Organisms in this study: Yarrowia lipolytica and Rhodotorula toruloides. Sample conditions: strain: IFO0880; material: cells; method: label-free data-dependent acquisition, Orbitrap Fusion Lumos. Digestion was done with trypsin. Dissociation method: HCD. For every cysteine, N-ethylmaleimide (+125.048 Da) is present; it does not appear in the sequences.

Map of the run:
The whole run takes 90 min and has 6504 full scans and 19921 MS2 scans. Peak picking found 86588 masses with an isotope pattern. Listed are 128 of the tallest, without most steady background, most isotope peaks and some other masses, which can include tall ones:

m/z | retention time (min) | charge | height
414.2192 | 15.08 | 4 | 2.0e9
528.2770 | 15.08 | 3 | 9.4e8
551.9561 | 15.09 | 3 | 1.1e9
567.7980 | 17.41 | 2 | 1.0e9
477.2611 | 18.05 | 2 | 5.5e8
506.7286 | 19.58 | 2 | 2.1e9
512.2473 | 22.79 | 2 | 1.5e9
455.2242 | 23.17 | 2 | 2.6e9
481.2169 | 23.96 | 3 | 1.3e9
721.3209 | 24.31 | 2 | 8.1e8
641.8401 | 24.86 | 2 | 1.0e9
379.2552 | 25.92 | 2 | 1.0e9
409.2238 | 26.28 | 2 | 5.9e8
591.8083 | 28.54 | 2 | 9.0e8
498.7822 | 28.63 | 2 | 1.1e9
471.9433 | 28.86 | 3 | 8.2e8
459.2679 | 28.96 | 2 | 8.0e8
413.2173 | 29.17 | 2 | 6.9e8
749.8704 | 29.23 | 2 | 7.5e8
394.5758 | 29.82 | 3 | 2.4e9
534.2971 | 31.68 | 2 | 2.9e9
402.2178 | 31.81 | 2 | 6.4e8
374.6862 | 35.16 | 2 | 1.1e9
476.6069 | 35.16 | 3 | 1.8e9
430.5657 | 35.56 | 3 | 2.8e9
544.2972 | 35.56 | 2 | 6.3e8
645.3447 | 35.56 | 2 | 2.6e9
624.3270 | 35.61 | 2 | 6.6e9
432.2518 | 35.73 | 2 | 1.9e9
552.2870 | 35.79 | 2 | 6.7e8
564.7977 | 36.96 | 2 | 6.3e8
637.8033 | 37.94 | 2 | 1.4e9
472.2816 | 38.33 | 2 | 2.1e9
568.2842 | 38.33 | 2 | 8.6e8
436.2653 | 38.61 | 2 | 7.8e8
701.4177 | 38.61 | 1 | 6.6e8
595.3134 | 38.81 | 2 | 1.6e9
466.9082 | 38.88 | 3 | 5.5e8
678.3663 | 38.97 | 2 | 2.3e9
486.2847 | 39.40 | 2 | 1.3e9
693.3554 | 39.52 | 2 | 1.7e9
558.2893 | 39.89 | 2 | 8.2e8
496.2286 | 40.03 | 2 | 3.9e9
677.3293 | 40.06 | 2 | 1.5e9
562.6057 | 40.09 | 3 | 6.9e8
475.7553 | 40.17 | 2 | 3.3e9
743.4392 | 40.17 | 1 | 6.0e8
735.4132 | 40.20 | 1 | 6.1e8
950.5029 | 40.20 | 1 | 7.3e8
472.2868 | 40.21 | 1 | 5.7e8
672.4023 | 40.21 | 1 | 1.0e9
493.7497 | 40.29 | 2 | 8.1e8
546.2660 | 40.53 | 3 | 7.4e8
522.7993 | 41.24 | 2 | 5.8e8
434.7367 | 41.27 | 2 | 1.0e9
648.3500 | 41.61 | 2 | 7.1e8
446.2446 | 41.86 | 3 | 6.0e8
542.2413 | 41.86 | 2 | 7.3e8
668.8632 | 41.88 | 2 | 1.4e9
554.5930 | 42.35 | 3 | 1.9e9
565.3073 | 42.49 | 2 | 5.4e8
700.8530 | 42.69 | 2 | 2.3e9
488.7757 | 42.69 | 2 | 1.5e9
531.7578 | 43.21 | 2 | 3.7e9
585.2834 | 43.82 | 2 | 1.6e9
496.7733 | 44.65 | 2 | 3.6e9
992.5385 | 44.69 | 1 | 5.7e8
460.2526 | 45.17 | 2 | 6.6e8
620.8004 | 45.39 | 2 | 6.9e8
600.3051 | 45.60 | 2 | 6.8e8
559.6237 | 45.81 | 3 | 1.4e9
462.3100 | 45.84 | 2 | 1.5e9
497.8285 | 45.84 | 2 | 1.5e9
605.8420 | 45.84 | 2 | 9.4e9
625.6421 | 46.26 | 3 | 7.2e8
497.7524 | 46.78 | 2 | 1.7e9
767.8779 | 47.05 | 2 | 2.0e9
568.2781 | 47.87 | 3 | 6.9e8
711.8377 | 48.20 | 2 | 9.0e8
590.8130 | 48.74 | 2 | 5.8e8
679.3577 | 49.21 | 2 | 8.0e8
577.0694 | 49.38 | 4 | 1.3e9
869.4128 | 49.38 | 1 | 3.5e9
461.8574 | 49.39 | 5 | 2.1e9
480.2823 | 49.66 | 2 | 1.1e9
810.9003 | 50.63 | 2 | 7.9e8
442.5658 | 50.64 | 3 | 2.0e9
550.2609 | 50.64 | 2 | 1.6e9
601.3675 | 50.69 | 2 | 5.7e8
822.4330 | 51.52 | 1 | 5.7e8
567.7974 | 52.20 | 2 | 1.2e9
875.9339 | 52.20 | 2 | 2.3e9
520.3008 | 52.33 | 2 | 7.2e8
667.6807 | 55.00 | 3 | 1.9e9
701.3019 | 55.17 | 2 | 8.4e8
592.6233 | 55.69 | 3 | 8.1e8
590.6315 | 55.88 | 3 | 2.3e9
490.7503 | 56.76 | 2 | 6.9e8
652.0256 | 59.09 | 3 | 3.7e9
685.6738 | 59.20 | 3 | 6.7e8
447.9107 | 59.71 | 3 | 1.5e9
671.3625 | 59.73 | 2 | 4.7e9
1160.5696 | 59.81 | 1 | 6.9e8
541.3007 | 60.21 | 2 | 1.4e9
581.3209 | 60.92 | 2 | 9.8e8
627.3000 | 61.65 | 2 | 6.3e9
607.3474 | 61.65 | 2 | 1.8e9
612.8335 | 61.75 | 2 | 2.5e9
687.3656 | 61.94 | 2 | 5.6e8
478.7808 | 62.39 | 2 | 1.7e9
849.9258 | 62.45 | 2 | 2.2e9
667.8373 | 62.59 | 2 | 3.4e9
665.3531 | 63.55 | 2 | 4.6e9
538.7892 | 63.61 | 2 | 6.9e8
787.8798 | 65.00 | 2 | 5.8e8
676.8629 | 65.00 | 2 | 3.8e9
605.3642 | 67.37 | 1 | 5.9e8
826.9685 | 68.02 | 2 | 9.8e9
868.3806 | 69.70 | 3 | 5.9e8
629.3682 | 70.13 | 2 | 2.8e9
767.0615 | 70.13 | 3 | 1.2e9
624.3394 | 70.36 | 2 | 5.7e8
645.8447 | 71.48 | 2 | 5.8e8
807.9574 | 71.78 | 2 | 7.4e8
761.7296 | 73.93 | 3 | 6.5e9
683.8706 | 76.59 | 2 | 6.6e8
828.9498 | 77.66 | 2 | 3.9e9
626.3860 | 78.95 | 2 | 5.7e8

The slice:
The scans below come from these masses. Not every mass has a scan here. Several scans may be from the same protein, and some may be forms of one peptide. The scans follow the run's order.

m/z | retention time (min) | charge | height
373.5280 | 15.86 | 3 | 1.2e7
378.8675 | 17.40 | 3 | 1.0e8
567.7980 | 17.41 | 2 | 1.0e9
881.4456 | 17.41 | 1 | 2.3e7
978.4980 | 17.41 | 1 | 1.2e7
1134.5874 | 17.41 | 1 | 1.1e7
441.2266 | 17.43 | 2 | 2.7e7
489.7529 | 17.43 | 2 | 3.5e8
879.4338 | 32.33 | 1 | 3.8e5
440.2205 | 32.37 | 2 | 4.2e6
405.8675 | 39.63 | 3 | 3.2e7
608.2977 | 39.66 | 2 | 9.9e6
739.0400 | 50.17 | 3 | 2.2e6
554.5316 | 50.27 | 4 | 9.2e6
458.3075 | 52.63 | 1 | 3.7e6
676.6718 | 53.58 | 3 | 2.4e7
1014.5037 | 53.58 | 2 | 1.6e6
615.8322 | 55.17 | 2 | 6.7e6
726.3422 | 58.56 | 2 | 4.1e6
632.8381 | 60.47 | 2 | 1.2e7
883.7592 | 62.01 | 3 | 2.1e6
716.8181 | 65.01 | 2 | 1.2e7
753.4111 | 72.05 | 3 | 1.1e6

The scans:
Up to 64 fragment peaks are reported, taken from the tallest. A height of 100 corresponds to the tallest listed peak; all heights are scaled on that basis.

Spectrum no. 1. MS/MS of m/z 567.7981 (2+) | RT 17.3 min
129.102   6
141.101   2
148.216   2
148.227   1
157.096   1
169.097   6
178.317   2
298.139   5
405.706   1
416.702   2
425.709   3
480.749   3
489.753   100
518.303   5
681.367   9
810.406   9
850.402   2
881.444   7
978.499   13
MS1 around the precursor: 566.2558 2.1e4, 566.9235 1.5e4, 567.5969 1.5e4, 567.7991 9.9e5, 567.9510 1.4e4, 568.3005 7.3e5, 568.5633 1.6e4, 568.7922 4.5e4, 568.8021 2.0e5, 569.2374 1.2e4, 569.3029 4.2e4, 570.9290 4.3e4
Leading candidate: GVPAEYGGTRK (confident, 99%)
From: Protein disulfide-isomerase (FGENESH: predicted gene_13.52, A0A0K3CT26)
Marked peaks:
y5	518.30
y6	681.37
y7	810.41
y7^2	405.71
y8	881.44
y9	978.50
y9^2	489.75
b2	157.10
y9-18^2	480.75
a2	129.10
internal PA-28	141.10
internal PA	169.10
internal PAE	298.14

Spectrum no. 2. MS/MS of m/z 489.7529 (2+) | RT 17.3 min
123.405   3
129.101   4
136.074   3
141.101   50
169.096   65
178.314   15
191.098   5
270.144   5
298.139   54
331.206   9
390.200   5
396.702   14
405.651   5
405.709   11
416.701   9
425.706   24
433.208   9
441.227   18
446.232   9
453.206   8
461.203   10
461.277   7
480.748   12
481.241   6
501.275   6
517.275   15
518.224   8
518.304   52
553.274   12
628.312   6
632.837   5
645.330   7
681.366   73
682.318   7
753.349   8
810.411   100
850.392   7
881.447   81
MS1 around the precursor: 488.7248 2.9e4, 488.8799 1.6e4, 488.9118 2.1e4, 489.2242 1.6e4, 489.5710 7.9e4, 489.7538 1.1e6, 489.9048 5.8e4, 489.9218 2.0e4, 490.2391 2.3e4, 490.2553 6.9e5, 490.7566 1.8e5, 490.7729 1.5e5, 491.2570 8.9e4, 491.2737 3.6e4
Relative to scan 1, this peptide measures about 156.09 Da lighter. The two peak together, so the shorter may have broken off the longer in the ion source. Shared peaks include scan 1's y5, y6, y7, y7^2 and y8.
Leading candidate: PAEYGGTRK (confident, 99%)
From: Protein disulfide-isomerase (FGENESH: predicted gene_13.52, A0A0K3CT26)
Marked peaks:
y5	518.30
y6	681.37
y7	810.41
y7^2	405.71
y8	881.45
y8^2	441.23
b2	169.10
b3	298.14
b4	461.20
b5	518.22
b8^2	416.70
y1-18	129.10
y5-17	501.28
y7-18^2	396.70
a2	141.10
a3	270.14
a4	433.21
p-18^2	480.75
p-17^2	481.24
imm. Y	136.07

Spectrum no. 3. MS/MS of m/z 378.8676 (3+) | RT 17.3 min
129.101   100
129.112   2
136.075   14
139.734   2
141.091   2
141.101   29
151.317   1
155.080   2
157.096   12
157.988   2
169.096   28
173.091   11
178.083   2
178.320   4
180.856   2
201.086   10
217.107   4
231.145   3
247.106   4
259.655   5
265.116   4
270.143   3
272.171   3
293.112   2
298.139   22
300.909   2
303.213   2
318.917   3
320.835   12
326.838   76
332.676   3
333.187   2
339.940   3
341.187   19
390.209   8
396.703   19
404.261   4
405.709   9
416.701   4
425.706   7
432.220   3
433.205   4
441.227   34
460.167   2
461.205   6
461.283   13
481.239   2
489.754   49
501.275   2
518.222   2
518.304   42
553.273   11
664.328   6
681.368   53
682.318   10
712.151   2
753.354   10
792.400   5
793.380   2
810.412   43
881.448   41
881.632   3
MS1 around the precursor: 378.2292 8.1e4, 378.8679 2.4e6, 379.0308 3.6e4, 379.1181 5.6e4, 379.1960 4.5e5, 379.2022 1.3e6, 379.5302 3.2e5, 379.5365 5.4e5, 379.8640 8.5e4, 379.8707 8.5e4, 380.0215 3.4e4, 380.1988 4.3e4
Same neutral mass as scan 1, at another charge and at about the same time. Recurring here: scan 1's b2, y5, y6, y7, y7^2, y8 and y9^2.
Leading candidate: GVPAEYGGTRK (confident, 99%)
From: Protein disulfide-isomerase (FGENESH: predicted gene_13.52, A0A0K3CT26)
Marked peaks:
y2	303.21
y3	404.26
y4	461.28
y4^2	231.15
y5	518.30
y5^2	259.66
y6	681.37
y6^2	341.19
y7	810.41
y7^2	405.71
y8	881.45
y8^2	441.23
y9^2	489.75
y9^3	326.84
b2	157.10
y5-17	501.28
y6-17^2	332.68
y7-18	792.40
y7-17	793.38
y7-18^2	396.70
y8-18^2	432.22
y9-17^2	481.24
a2	129.10
internal PA-28	141.10
internal PA	169.10
internal AE-28	173.09
internal AE	201.09
internal EY-28	265.12
internal EY	293.11
internal PAE	298.14
internal PAEY	461.21
internal PAEYG	518.22
imm. R	129.11
imm. Y	136.08

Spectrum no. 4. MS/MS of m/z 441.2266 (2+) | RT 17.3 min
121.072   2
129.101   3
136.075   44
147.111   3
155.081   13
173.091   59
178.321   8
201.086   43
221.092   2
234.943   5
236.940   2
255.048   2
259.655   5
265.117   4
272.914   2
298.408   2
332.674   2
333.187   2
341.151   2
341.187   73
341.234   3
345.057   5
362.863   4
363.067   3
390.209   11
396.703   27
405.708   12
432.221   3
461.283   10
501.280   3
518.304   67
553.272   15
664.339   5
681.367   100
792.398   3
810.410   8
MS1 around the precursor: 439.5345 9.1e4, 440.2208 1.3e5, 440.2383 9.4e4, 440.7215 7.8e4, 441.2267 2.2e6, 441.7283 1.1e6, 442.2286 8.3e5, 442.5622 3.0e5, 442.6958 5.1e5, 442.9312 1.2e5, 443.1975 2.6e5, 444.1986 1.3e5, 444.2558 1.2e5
Relative to scan 2, this peptide measures about 97.05 Da lighter. The two peak together, so the shorter may have broken off the longer in the ion source. Recurring here: scan 2's y5, y6, y7 and y7^2. Shifted by that mass: that scan's b3 to 201.09 (b2 here).
Leading candidate: AEYGGTRK (confident, 99%)
From: Protein disulfide-isomerase (FGENESH: predicted gene_13.52, A0A0K3CT26)
Marked peaks:
y1	147.11
y4	461.28
y5	518.30
y5^2	259.66
y6	681.37
y6^2	341.19
y7	810.41
y7^2	405.71
b2	201.09
y1-18	129.10
y5-17	501.28
y6-17	664.34
y6-17^2	332.67
y7-18	792.40
y7-18^2	396.70
a2	173.09
p-18^2	432.22
internal YG	221.09
imm. Y	136.08

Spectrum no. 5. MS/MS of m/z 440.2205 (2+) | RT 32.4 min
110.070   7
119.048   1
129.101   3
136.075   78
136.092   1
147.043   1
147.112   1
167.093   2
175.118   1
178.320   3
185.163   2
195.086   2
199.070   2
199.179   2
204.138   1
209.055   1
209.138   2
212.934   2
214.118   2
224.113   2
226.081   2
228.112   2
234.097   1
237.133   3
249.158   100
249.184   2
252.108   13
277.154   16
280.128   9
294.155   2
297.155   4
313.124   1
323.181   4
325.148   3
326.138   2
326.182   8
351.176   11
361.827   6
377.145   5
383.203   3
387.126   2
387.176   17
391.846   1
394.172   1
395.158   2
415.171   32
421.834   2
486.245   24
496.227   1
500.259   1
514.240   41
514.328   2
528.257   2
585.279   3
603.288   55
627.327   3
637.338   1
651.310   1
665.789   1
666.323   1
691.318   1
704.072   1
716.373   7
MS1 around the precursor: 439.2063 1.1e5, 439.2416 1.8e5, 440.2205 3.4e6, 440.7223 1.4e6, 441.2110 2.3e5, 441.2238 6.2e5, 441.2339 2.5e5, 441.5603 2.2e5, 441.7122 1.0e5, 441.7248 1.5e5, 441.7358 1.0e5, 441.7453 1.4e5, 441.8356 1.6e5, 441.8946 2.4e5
Leading candidate: YIYGGHVA (probable, 95%)
From: Large ribosomal subunit protein uL18 C-terminal eukaryotes domain-containing protein (AAT19DRAFT_13610, A0A2T0AC36)
Marked peaks:
y3	326.18
y4	383.20
y6	603.29
y7	716.37
b2	277.15
b6	691.32
a2	249.16
internal GH-28	167.09
internal GH	195.09
internal HV-28	209.14
internal HV	237.13
internal GGH	252.11
internal GHV	294.16
internal GGHV	351.18
internal YGGH	415.17
imm. H	110.07
imm. Y	136.08

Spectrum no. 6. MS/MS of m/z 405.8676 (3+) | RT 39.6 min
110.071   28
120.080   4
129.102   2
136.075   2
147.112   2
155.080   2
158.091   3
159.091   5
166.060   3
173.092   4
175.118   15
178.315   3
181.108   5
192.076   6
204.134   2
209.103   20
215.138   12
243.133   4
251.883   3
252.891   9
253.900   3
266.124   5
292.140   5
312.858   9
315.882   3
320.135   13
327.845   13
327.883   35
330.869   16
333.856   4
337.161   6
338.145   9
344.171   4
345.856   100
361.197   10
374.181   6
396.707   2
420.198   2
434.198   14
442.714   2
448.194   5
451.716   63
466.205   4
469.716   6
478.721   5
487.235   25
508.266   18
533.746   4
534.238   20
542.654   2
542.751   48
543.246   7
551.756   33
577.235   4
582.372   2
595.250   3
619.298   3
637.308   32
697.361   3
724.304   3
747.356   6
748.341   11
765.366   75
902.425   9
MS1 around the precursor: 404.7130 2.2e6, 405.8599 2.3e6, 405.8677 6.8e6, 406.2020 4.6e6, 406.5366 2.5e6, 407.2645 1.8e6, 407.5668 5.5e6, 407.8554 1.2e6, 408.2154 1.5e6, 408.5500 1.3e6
Leading candidate: IEAHQEFWR (confident, 99%)
From: Splicing factor Cactin (RHTO0S_01e10748g, A0A061AMN4)
Marked peaks:
y1	175.12
y2	361.20
y3	508.27
y4	637.31
y5	765.37
y6	902.43
y6^2	451.72
y7^2	487.24
y8^2	551.76
b2	243.13
y1-17	158.09
y2-17	344.17
y4-18	619.30
y5-18	747.36
y5-17	748.34
y5-18^2	374.18
y6-18^2	442.71
y7-17^2	478.72
y8-18^2	542.75
y8-17^2	543.25
a2	215.14
internal AH-28	181.11
internal AH	209.10
internal HQ	266.12
internal EAH-18	320.14
internal AHQ	337.16
internal EAH	338.15
internal EAHQ	466.21
imm. H	110.07
imm. F	120.08
imm. W	159.09

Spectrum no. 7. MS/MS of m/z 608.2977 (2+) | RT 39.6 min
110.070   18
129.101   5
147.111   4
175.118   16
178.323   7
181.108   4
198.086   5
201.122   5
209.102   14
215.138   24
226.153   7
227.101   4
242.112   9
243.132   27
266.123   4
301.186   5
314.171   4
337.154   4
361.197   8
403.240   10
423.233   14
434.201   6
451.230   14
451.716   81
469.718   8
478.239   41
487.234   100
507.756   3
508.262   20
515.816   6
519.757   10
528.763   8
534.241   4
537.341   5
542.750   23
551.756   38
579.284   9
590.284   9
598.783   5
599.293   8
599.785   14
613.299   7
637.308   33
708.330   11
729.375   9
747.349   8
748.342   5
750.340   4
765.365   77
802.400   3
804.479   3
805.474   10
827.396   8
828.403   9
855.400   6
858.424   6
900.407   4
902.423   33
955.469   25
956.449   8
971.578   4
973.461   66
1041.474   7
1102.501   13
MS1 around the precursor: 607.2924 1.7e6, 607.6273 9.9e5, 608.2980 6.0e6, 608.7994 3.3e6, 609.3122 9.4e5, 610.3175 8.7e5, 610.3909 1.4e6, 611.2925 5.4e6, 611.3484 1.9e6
The same neutral mass as scan 6, at another charge and at about the same time. The peaks in common include that scan's y2, y3, y4, y5, y6, y6^2, y7^2 and y8^2.
Leading candidate: IEAHQEFWR (confident, 99%)
From: Splicing factor Cactin (RHTO0S_01e10748g, A0A061AMN4)
Marked peaks:
y1	175.12
y2	361.20
y3	508.26
y4	637.31
y5	765.37
y6	902.42
y6^2	451.72
y7	973.46
y7^2	487.23
y8	1102.50
y8^2	551.76
b2	243.13
b3	314.17
b4	451.23
b5	579.28
b6	708.33
b7	855.40
b8	1041.47
y5-18	747.35
y5-17	748.34
y8-18^2	542.75
a2	215.14
a4	423.23
p-18^2	599.29
p-17^2	599.79
internal AH-28	181.11
internal AH	209.10
internal HQ	266.12
imm. H	110.07

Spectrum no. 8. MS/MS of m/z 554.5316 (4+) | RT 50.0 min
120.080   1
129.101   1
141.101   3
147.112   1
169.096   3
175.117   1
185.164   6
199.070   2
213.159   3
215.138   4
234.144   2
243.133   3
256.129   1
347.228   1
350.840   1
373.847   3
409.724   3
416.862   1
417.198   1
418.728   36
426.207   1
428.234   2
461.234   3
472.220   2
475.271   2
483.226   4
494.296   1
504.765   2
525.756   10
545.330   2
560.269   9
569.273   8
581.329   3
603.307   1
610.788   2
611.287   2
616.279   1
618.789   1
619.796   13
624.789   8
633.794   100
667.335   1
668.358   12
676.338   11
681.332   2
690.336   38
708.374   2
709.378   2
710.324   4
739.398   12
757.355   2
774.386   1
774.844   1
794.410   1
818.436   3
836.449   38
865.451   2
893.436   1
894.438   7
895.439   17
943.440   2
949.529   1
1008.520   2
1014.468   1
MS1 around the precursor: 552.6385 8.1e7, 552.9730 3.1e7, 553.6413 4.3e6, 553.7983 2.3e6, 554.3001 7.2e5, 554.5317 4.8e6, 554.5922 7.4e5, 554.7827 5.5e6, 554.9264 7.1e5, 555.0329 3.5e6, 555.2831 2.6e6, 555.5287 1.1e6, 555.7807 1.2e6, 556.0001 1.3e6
Leading candidate: RRDHELNESELPASSFLSK (confident, 99%)
From: ATP-dependent RNA helicase (FGENESH: predicted gene_1.321, A0A0K3C7L1)
Marked peaks:
y1	147.11
y2	234.14
y3	347.23
y4	494.30
y5	581.33
y6	668.36
y7	739.40
y8	836.45
y8^2	418.73
y9	949.53
y9^2	475.27
y16^2	894.44
b3	428.23
b7^2	461.23
b8^2	525.76
b8^3	350.84
b9^2	569.27
b10^2	633.79
b11^2	690.34
b13^2	774.39
y1-18	129.10
y8-18	818.44
y8-18^2	409.72
y17-17^2	943.44
b9-18^2	560.27
b10-18^2	624.79
b11-18^2	681.33
internal PA-28	141.10
internal PA	169.10
internal EL-28	215.14
internal EL	243.13
internal PAS	256.13
imm. F	120.08

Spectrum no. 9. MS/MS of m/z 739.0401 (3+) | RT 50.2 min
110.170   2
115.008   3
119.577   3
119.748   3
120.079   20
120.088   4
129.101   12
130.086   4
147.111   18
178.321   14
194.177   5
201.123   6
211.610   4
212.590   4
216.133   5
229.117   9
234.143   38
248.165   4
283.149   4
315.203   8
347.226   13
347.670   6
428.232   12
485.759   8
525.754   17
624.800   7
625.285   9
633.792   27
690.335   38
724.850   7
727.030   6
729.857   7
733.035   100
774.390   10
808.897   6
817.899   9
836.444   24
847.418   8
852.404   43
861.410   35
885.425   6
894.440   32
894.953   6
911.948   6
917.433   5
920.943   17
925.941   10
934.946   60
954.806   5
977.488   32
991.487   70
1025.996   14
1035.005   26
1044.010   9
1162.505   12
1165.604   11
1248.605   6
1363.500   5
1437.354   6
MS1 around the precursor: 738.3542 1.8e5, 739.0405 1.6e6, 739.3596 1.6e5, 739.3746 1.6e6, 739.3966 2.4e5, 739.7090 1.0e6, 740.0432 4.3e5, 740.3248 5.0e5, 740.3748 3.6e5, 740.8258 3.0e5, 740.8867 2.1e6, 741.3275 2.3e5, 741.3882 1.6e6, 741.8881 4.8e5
The same neutral mass as scan 8, at another charge and at about the same time. Shared peaks include scan 8's b10^2, b11^2, b13^2, y1, y2, y3, y8 and y16^2.
Leading candidate: RRDHELNESELPASSFLSK (confident, 99%)
From: ATP-dependent RNA helicase (FGENESH: predicted gene_1.321, A0A0K3C7L1)
Marked peaks:
y1	147.11
y2	234.14
y3	347.23
y8	836.44
y11	1165.60
y16^2	894.44
b3	428.23
b4^2	283.15
b5^2	347.67
b8^2	525.75
b10^2	633.79
b11^2	690.34
b13^2	774.39
b14^2	817.90
b15^2	861.41
b16^2	934.95
b17^2	991.49
b18^2	1035.01
y1-18	129.10
y1-17	130.09
y2-18	216.13
y16-18^2	885.43
b10-17^2	625.29
b12-18^2	729.86
b14-18^2	808.90
b15-18^2	852.40
b16-18^2	925.94
b18-18^2	1026.00
p-18^3	733.04
internal LS	201.12
imm. F	120.08

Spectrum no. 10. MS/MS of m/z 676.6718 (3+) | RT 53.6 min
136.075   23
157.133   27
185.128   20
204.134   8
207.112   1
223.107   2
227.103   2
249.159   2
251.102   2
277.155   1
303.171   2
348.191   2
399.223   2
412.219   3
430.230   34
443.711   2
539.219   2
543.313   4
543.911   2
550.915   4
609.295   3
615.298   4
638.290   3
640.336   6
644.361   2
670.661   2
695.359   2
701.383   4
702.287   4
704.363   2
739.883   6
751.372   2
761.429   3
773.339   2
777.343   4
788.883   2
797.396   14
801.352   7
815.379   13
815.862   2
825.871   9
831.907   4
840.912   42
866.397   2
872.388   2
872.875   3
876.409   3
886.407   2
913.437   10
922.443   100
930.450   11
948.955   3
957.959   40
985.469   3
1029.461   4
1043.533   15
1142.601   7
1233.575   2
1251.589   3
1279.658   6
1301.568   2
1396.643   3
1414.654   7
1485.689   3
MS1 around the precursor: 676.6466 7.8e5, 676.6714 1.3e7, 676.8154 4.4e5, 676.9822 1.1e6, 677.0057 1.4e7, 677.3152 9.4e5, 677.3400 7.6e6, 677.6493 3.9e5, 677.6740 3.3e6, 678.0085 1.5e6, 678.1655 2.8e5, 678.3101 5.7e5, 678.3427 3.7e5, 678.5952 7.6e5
Leading candidate: LAYSDAQHVIDNGTLPEGK (confident, 99%)
From: DIS3-like exonuclease 2 (FGENESH: predicted gene_11.273, A0A0K3CRX3)
Marked peaks:
y2	204.13
y4	430.23
y5	543.31
y6	644.36
y7	701.38
y9	930.45
y10	1043.53
y11	1142.60
y12	1279.66
y12^2	640.34
y13^2	704.36
y14^2	739.88
y15^2	797.40
y16^2	840.91
y17^2	922.44
y17^3	615.30
y18^2	957.96
b2	185.13
b3	348.19
b8	886.41
b8^2	443.71
b9	985.47
b14	1485.69
y4-18	412.22
y13-18^2	695.36
y15-17^2	788.88
y16-18^2	831.91
y18-18^2	948.96
a2	157.13
internal YS-28	223.11
internal PE	227.10
internal YS	251.10
imm. Y	136.08

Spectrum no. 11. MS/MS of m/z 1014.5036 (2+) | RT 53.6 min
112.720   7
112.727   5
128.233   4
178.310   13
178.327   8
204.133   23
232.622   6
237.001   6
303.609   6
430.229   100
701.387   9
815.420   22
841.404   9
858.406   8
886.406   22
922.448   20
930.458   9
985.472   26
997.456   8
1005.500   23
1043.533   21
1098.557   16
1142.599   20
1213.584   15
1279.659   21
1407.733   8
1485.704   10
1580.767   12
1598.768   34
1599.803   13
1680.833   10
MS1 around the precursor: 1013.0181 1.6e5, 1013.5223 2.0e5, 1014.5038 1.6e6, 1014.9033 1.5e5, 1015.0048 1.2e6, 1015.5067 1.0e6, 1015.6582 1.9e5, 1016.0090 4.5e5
Same neutral mass as scan 10, at another charge and at about the same time. Shared peaks include scan 10's y2, y4, y7, y9, y10, y11, y12 and y17^2.
Leading candidate: LAYSDAQHVIDNGTLPEGK (confident, 99%)
From: DIS3-like exonuclease 2 (FGENESH: predicted gene_11.273, A0A0K3CRX3)
Marked peaks:
y2	204.13
y4	430.23
y7	701.39
y8	815.42
y9	930.46
y10	1043.53
y11	1142.60
y12	1279.66
y13	1407.73
y16	1680.83
y17^2	922.45
b8	886.41
b9	985.47
b10	1098.56
b11	1213.58
b14	1485.70
b15	1598.77
b15-18	1580.77
a8	858.41
p-18^2	1005.50

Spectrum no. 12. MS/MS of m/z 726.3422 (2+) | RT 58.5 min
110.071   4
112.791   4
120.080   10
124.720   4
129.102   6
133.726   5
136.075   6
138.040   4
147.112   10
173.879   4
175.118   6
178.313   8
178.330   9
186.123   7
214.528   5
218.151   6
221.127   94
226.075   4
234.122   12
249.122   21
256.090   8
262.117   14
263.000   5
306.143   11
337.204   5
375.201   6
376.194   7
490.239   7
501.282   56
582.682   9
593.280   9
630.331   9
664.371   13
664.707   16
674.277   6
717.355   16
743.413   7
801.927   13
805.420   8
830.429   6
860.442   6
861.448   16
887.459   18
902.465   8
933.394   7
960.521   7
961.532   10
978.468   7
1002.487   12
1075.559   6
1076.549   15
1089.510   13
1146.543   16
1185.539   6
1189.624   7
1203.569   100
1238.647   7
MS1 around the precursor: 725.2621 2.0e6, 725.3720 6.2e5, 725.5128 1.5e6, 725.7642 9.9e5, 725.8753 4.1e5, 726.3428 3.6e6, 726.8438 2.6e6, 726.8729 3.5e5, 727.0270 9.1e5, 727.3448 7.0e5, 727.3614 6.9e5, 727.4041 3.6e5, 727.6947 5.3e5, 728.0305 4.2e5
Leading candidate: TFGGSDGSLEPWAK (confident, 99%)
From: BY PROTMAP: gi|472588549|gb|EMS26021.1| DUF726 domain protein [Rhodosporidium toruloides NP11] gi|647396338|emb|CDR38427.1| RHTO0S03e09406g1_1 [Rhodosporidium toruloides] (FGENESH: predicted gene_1.484, A0A0K3C703)
Marked peaks:
y1	147.11
y2	218.15
y4	501.28
y5	630.33
y6	743.41
y7	830.43
y8	887.46
y9	1002.49
y10	1089.51
y11	1146.54
y12	1203.57
b2	249.12
b3	306.14
y1-18	129.10
y12-18	1185.54
y12-18^2	593.28
b10-18	933.39
a2	221.13
internal FGG	262.12
imm. F	120.08

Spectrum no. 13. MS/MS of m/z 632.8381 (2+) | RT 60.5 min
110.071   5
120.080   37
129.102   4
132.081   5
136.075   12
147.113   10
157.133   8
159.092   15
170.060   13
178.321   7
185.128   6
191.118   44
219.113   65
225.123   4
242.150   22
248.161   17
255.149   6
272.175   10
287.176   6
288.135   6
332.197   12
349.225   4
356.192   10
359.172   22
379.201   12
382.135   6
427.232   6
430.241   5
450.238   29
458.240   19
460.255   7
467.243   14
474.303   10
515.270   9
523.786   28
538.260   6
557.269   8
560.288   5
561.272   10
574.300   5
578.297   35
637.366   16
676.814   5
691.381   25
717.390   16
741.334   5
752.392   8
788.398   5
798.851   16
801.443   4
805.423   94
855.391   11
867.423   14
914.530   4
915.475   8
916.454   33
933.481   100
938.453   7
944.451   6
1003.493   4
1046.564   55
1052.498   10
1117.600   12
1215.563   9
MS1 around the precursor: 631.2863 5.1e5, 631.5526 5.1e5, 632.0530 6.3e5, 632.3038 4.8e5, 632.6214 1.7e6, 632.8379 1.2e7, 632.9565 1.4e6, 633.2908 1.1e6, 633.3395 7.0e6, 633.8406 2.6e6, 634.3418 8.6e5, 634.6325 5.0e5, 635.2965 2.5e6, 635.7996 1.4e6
Leading candidate: FAIQNIQAMTK (confident, 99%)
From: Protein disulfide-isomerase (FGENESH: predicted gene_13.52, A0A0K3CT26)
Marked peaks:
y1	147.11
y2	248.16
y3	379.20
y4	450.24
y5	578.30
y6	691.38
y7	805.42
y8	933.48
y8^2	467.24
y9	1046.56
y9^2	523.79
y10	1117.60
b2	219.11
b3	332.20
b4	460.26
b5	574.30
y1-18	129.10
y5-18	560.29
y5-17	561.27
y7-17	788.40
y8-18	915.48
y8-17	916.45
y8-18^2	458.24
y9-17^2	515.27
b5-17	557.27
a2	191.12
internal AI-28	157.13
internal AI	185.13
internal IQ	242.15
internal IQN	356.19
internal AIQN	427.23
imm. F	120.08

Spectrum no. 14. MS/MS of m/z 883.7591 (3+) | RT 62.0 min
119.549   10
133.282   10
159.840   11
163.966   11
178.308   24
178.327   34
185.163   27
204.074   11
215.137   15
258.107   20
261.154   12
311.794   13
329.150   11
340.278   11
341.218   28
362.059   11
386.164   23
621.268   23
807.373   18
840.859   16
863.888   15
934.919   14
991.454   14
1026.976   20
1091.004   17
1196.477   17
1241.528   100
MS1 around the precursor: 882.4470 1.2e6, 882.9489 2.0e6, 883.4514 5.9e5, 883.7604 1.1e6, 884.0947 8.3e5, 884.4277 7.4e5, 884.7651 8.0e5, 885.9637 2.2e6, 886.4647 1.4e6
Leading candidate: unassigned

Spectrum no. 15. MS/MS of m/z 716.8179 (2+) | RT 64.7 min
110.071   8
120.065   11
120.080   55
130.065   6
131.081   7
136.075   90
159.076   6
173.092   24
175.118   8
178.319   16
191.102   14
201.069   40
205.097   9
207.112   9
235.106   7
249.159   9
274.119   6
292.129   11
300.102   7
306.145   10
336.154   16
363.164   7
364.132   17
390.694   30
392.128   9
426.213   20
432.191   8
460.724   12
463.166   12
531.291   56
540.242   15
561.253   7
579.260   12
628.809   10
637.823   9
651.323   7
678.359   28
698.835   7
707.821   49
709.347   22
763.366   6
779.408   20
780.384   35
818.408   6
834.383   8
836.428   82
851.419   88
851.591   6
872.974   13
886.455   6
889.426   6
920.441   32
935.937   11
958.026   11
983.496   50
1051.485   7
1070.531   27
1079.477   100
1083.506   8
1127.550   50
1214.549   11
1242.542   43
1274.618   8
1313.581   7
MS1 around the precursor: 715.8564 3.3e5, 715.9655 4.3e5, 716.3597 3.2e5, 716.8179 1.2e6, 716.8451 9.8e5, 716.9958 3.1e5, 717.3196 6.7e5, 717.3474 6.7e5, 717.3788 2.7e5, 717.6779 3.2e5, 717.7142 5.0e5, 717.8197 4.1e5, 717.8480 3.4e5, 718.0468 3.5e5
Leading candidate: HGLTNWAACYAT (confident, 99%)
From: Large ribosomal subunit protein uL18 C-terminal eukaryotes domain-containing protein (AAT19DRAFT_13610, A0A2T0AC36)
Marked peaks:
y1	120.07
y2	191.10
b6	709.35
b7	780.38
b7^2	390.69
b8	851.42
b8^2	426.21
b9	1079.48
b9^2	540.24
b10	1242.54
b11	1313.58
y2-18	173.09
y3-18	336.15
a9	1051.49
a10	1214.55
p-18^2	707.82
internal YA-28	207.11
internal YA	235.11
internal AC	300.10
internal CY-28	364.13
internal CY	392.13
internal ACY	463.17
imm. H	110.07
imm. Y	136.08

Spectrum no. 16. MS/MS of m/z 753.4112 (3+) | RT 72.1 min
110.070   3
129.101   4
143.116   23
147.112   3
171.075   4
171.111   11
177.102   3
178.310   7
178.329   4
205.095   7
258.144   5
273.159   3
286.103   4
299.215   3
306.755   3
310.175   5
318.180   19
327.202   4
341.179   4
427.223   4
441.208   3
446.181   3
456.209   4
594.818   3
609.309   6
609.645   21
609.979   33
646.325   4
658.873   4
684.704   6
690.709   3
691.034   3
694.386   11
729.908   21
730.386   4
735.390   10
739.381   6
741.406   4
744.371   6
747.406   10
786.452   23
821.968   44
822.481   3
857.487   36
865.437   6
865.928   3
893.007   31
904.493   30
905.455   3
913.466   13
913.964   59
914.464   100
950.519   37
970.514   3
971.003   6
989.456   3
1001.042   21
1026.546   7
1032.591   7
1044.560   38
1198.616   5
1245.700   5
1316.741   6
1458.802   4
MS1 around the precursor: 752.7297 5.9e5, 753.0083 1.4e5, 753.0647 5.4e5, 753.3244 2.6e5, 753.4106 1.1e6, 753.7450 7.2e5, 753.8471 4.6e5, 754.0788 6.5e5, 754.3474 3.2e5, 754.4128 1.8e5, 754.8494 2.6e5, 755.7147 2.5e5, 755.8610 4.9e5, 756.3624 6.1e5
Leading candidate: GLSTDAAAIAAANVKPPAVVMYK (confident, 99%)
From: Protein disulfide-isomerase (FGENESH: predicted gene_13.52, A0A0K3CT26)
Marked peaks:
y1	147.11
y2	310.18
y8	904.49
y9	1032.59
y11	1245.70
y12	1316.74
y12^2	658.87
y13^2	694.39
y14	1458.80
y14^2	729.91
y15^2	786.45
y16^2	821.97
y17^2	857.49
y18^2	893.01
y19^2	950.52
y20^2	1001.04
y21^2	1044.56
b2	171.11
b3	258.14
y1-18	129.10
b4-18	341.18
b5-18	456.21
a2	143.12
p-18^3	747.41
internal AAAI	327.20

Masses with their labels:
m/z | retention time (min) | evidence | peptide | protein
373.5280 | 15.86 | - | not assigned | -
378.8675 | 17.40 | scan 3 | GVPAEYGGTRK | Protein disulfide-isomerase (A0A0K3CT26)
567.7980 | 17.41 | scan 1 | GVPAEYGGTRK | Protein disulfide-isomerase (A0A0K3CT26)
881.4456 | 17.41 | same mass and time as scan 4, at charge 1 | AEYGGTRK | Protein disulfide-isomerase (A0A0K3CT26)
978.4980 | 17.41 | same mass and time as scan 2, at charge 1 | PAEYGGTRK | Protein disulfide-isomerase (A0A0K3CT26)
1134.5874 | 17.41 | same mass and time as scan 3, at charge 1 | GVPAEYGGTRK | Protein disulfide-isomerase (A0A0K3CT26)
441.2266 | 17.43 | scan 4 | AEYGGTRK | Protein disulfide-isomerase (A0A0K3CT26)
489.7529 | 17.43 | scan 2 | PAEYGGTRK | Protein disulfide-isomerase (A0A0K3CT26)
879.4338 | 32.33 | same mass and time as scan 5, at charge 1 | YIYGGHVA | Large ribosomal subunit protein uL18 C-terminal eukaryotes domain-containing protein (A0A2T0AC36)
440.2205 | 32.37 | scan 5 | YIYGGHVA | Large ribosomal subunit protein uL18 C-terminal eukaryotes domain-containing protein (A0A2T0AC36)
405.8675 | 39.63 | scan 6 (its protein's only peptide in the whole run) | IEAHQEFWR | Splicing factor Cactin (A0A061AMN4) (rests on one peptide)
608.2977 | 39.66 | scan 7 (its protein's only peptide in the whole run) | IEAHQEFWR | Splicing factor Cactin (A0A061AMN4) (rests on one peptide)
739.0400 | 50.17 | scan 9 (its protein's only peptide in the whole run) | RRDHELNESELPASSFLSK | ATP-dependent RNA helicase (A0A0K3C7L1) (rests on one peptide)
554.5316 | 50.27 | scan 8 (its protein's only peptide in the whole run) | RRDHELNESELPASSFLSK | ATP-dependent RNA helicase (A0A0K3C7L1) (rests on one peptide)
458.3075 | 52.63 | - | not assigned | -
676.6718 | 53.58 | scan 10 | LAYSDAQHVIDNGTLPEGK | DIS3-like exonuclease 2 (A0A0K3CRX3)
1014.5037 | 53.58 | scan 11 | LAYSDAQHVIDNGTLPEGK | DIS3-like exonuclease 2 (A0A0K3CRX3)
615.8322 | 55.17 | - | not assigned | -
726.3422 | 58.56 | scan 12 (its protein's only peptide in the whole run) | TFGGSDGSLEPWAK | BY PROTMAP: gi|472588549|gb|EMS26021.1| DUF726 domain protein [Rhodosporidium toruloides NP11] gi|647396338|emb|CDR38427.1| RHTO0S03e09406g1_1 [Rhodosporidium toruloides] (A0A0K3C703) (rests on one peptide)
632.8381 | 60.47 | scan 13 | FAIQNIQAMTK | Protein disulfide-isomerase (A0A0K3CT26)
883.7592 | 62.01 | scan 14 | not assigned | -
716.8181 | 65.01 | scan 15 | HGLTNWAACYAT | Large ribosomal subunit protein uL18 C-terminal eukaryotes domain-containing protein (A0A2T0AC36)
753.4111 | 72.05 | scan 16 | GLSTDAAAIAAANVKPPAVVMYK | Protein disulfide-isomerase (A0A0K3CT26)

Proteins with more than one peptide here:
- Scans 1, 2, 3, 4, 13 and 16: 5 peptides of Protein disulfide-isomerase (FGENESH: predicted gene_13.52, A0A0K3CT26). These scans cover residues 154-164, 228-250 and 355-365 of its 795 residues.
- Scans 5 and 15: 2 peptides of Large ribosomal subunit protein uL18 C-terminal eukaryotes domain-containing protein (AAT19DRAFT_13610, A0A2T0AC36). These scans cover residues 110-121 and 218-225 of its 317 residues.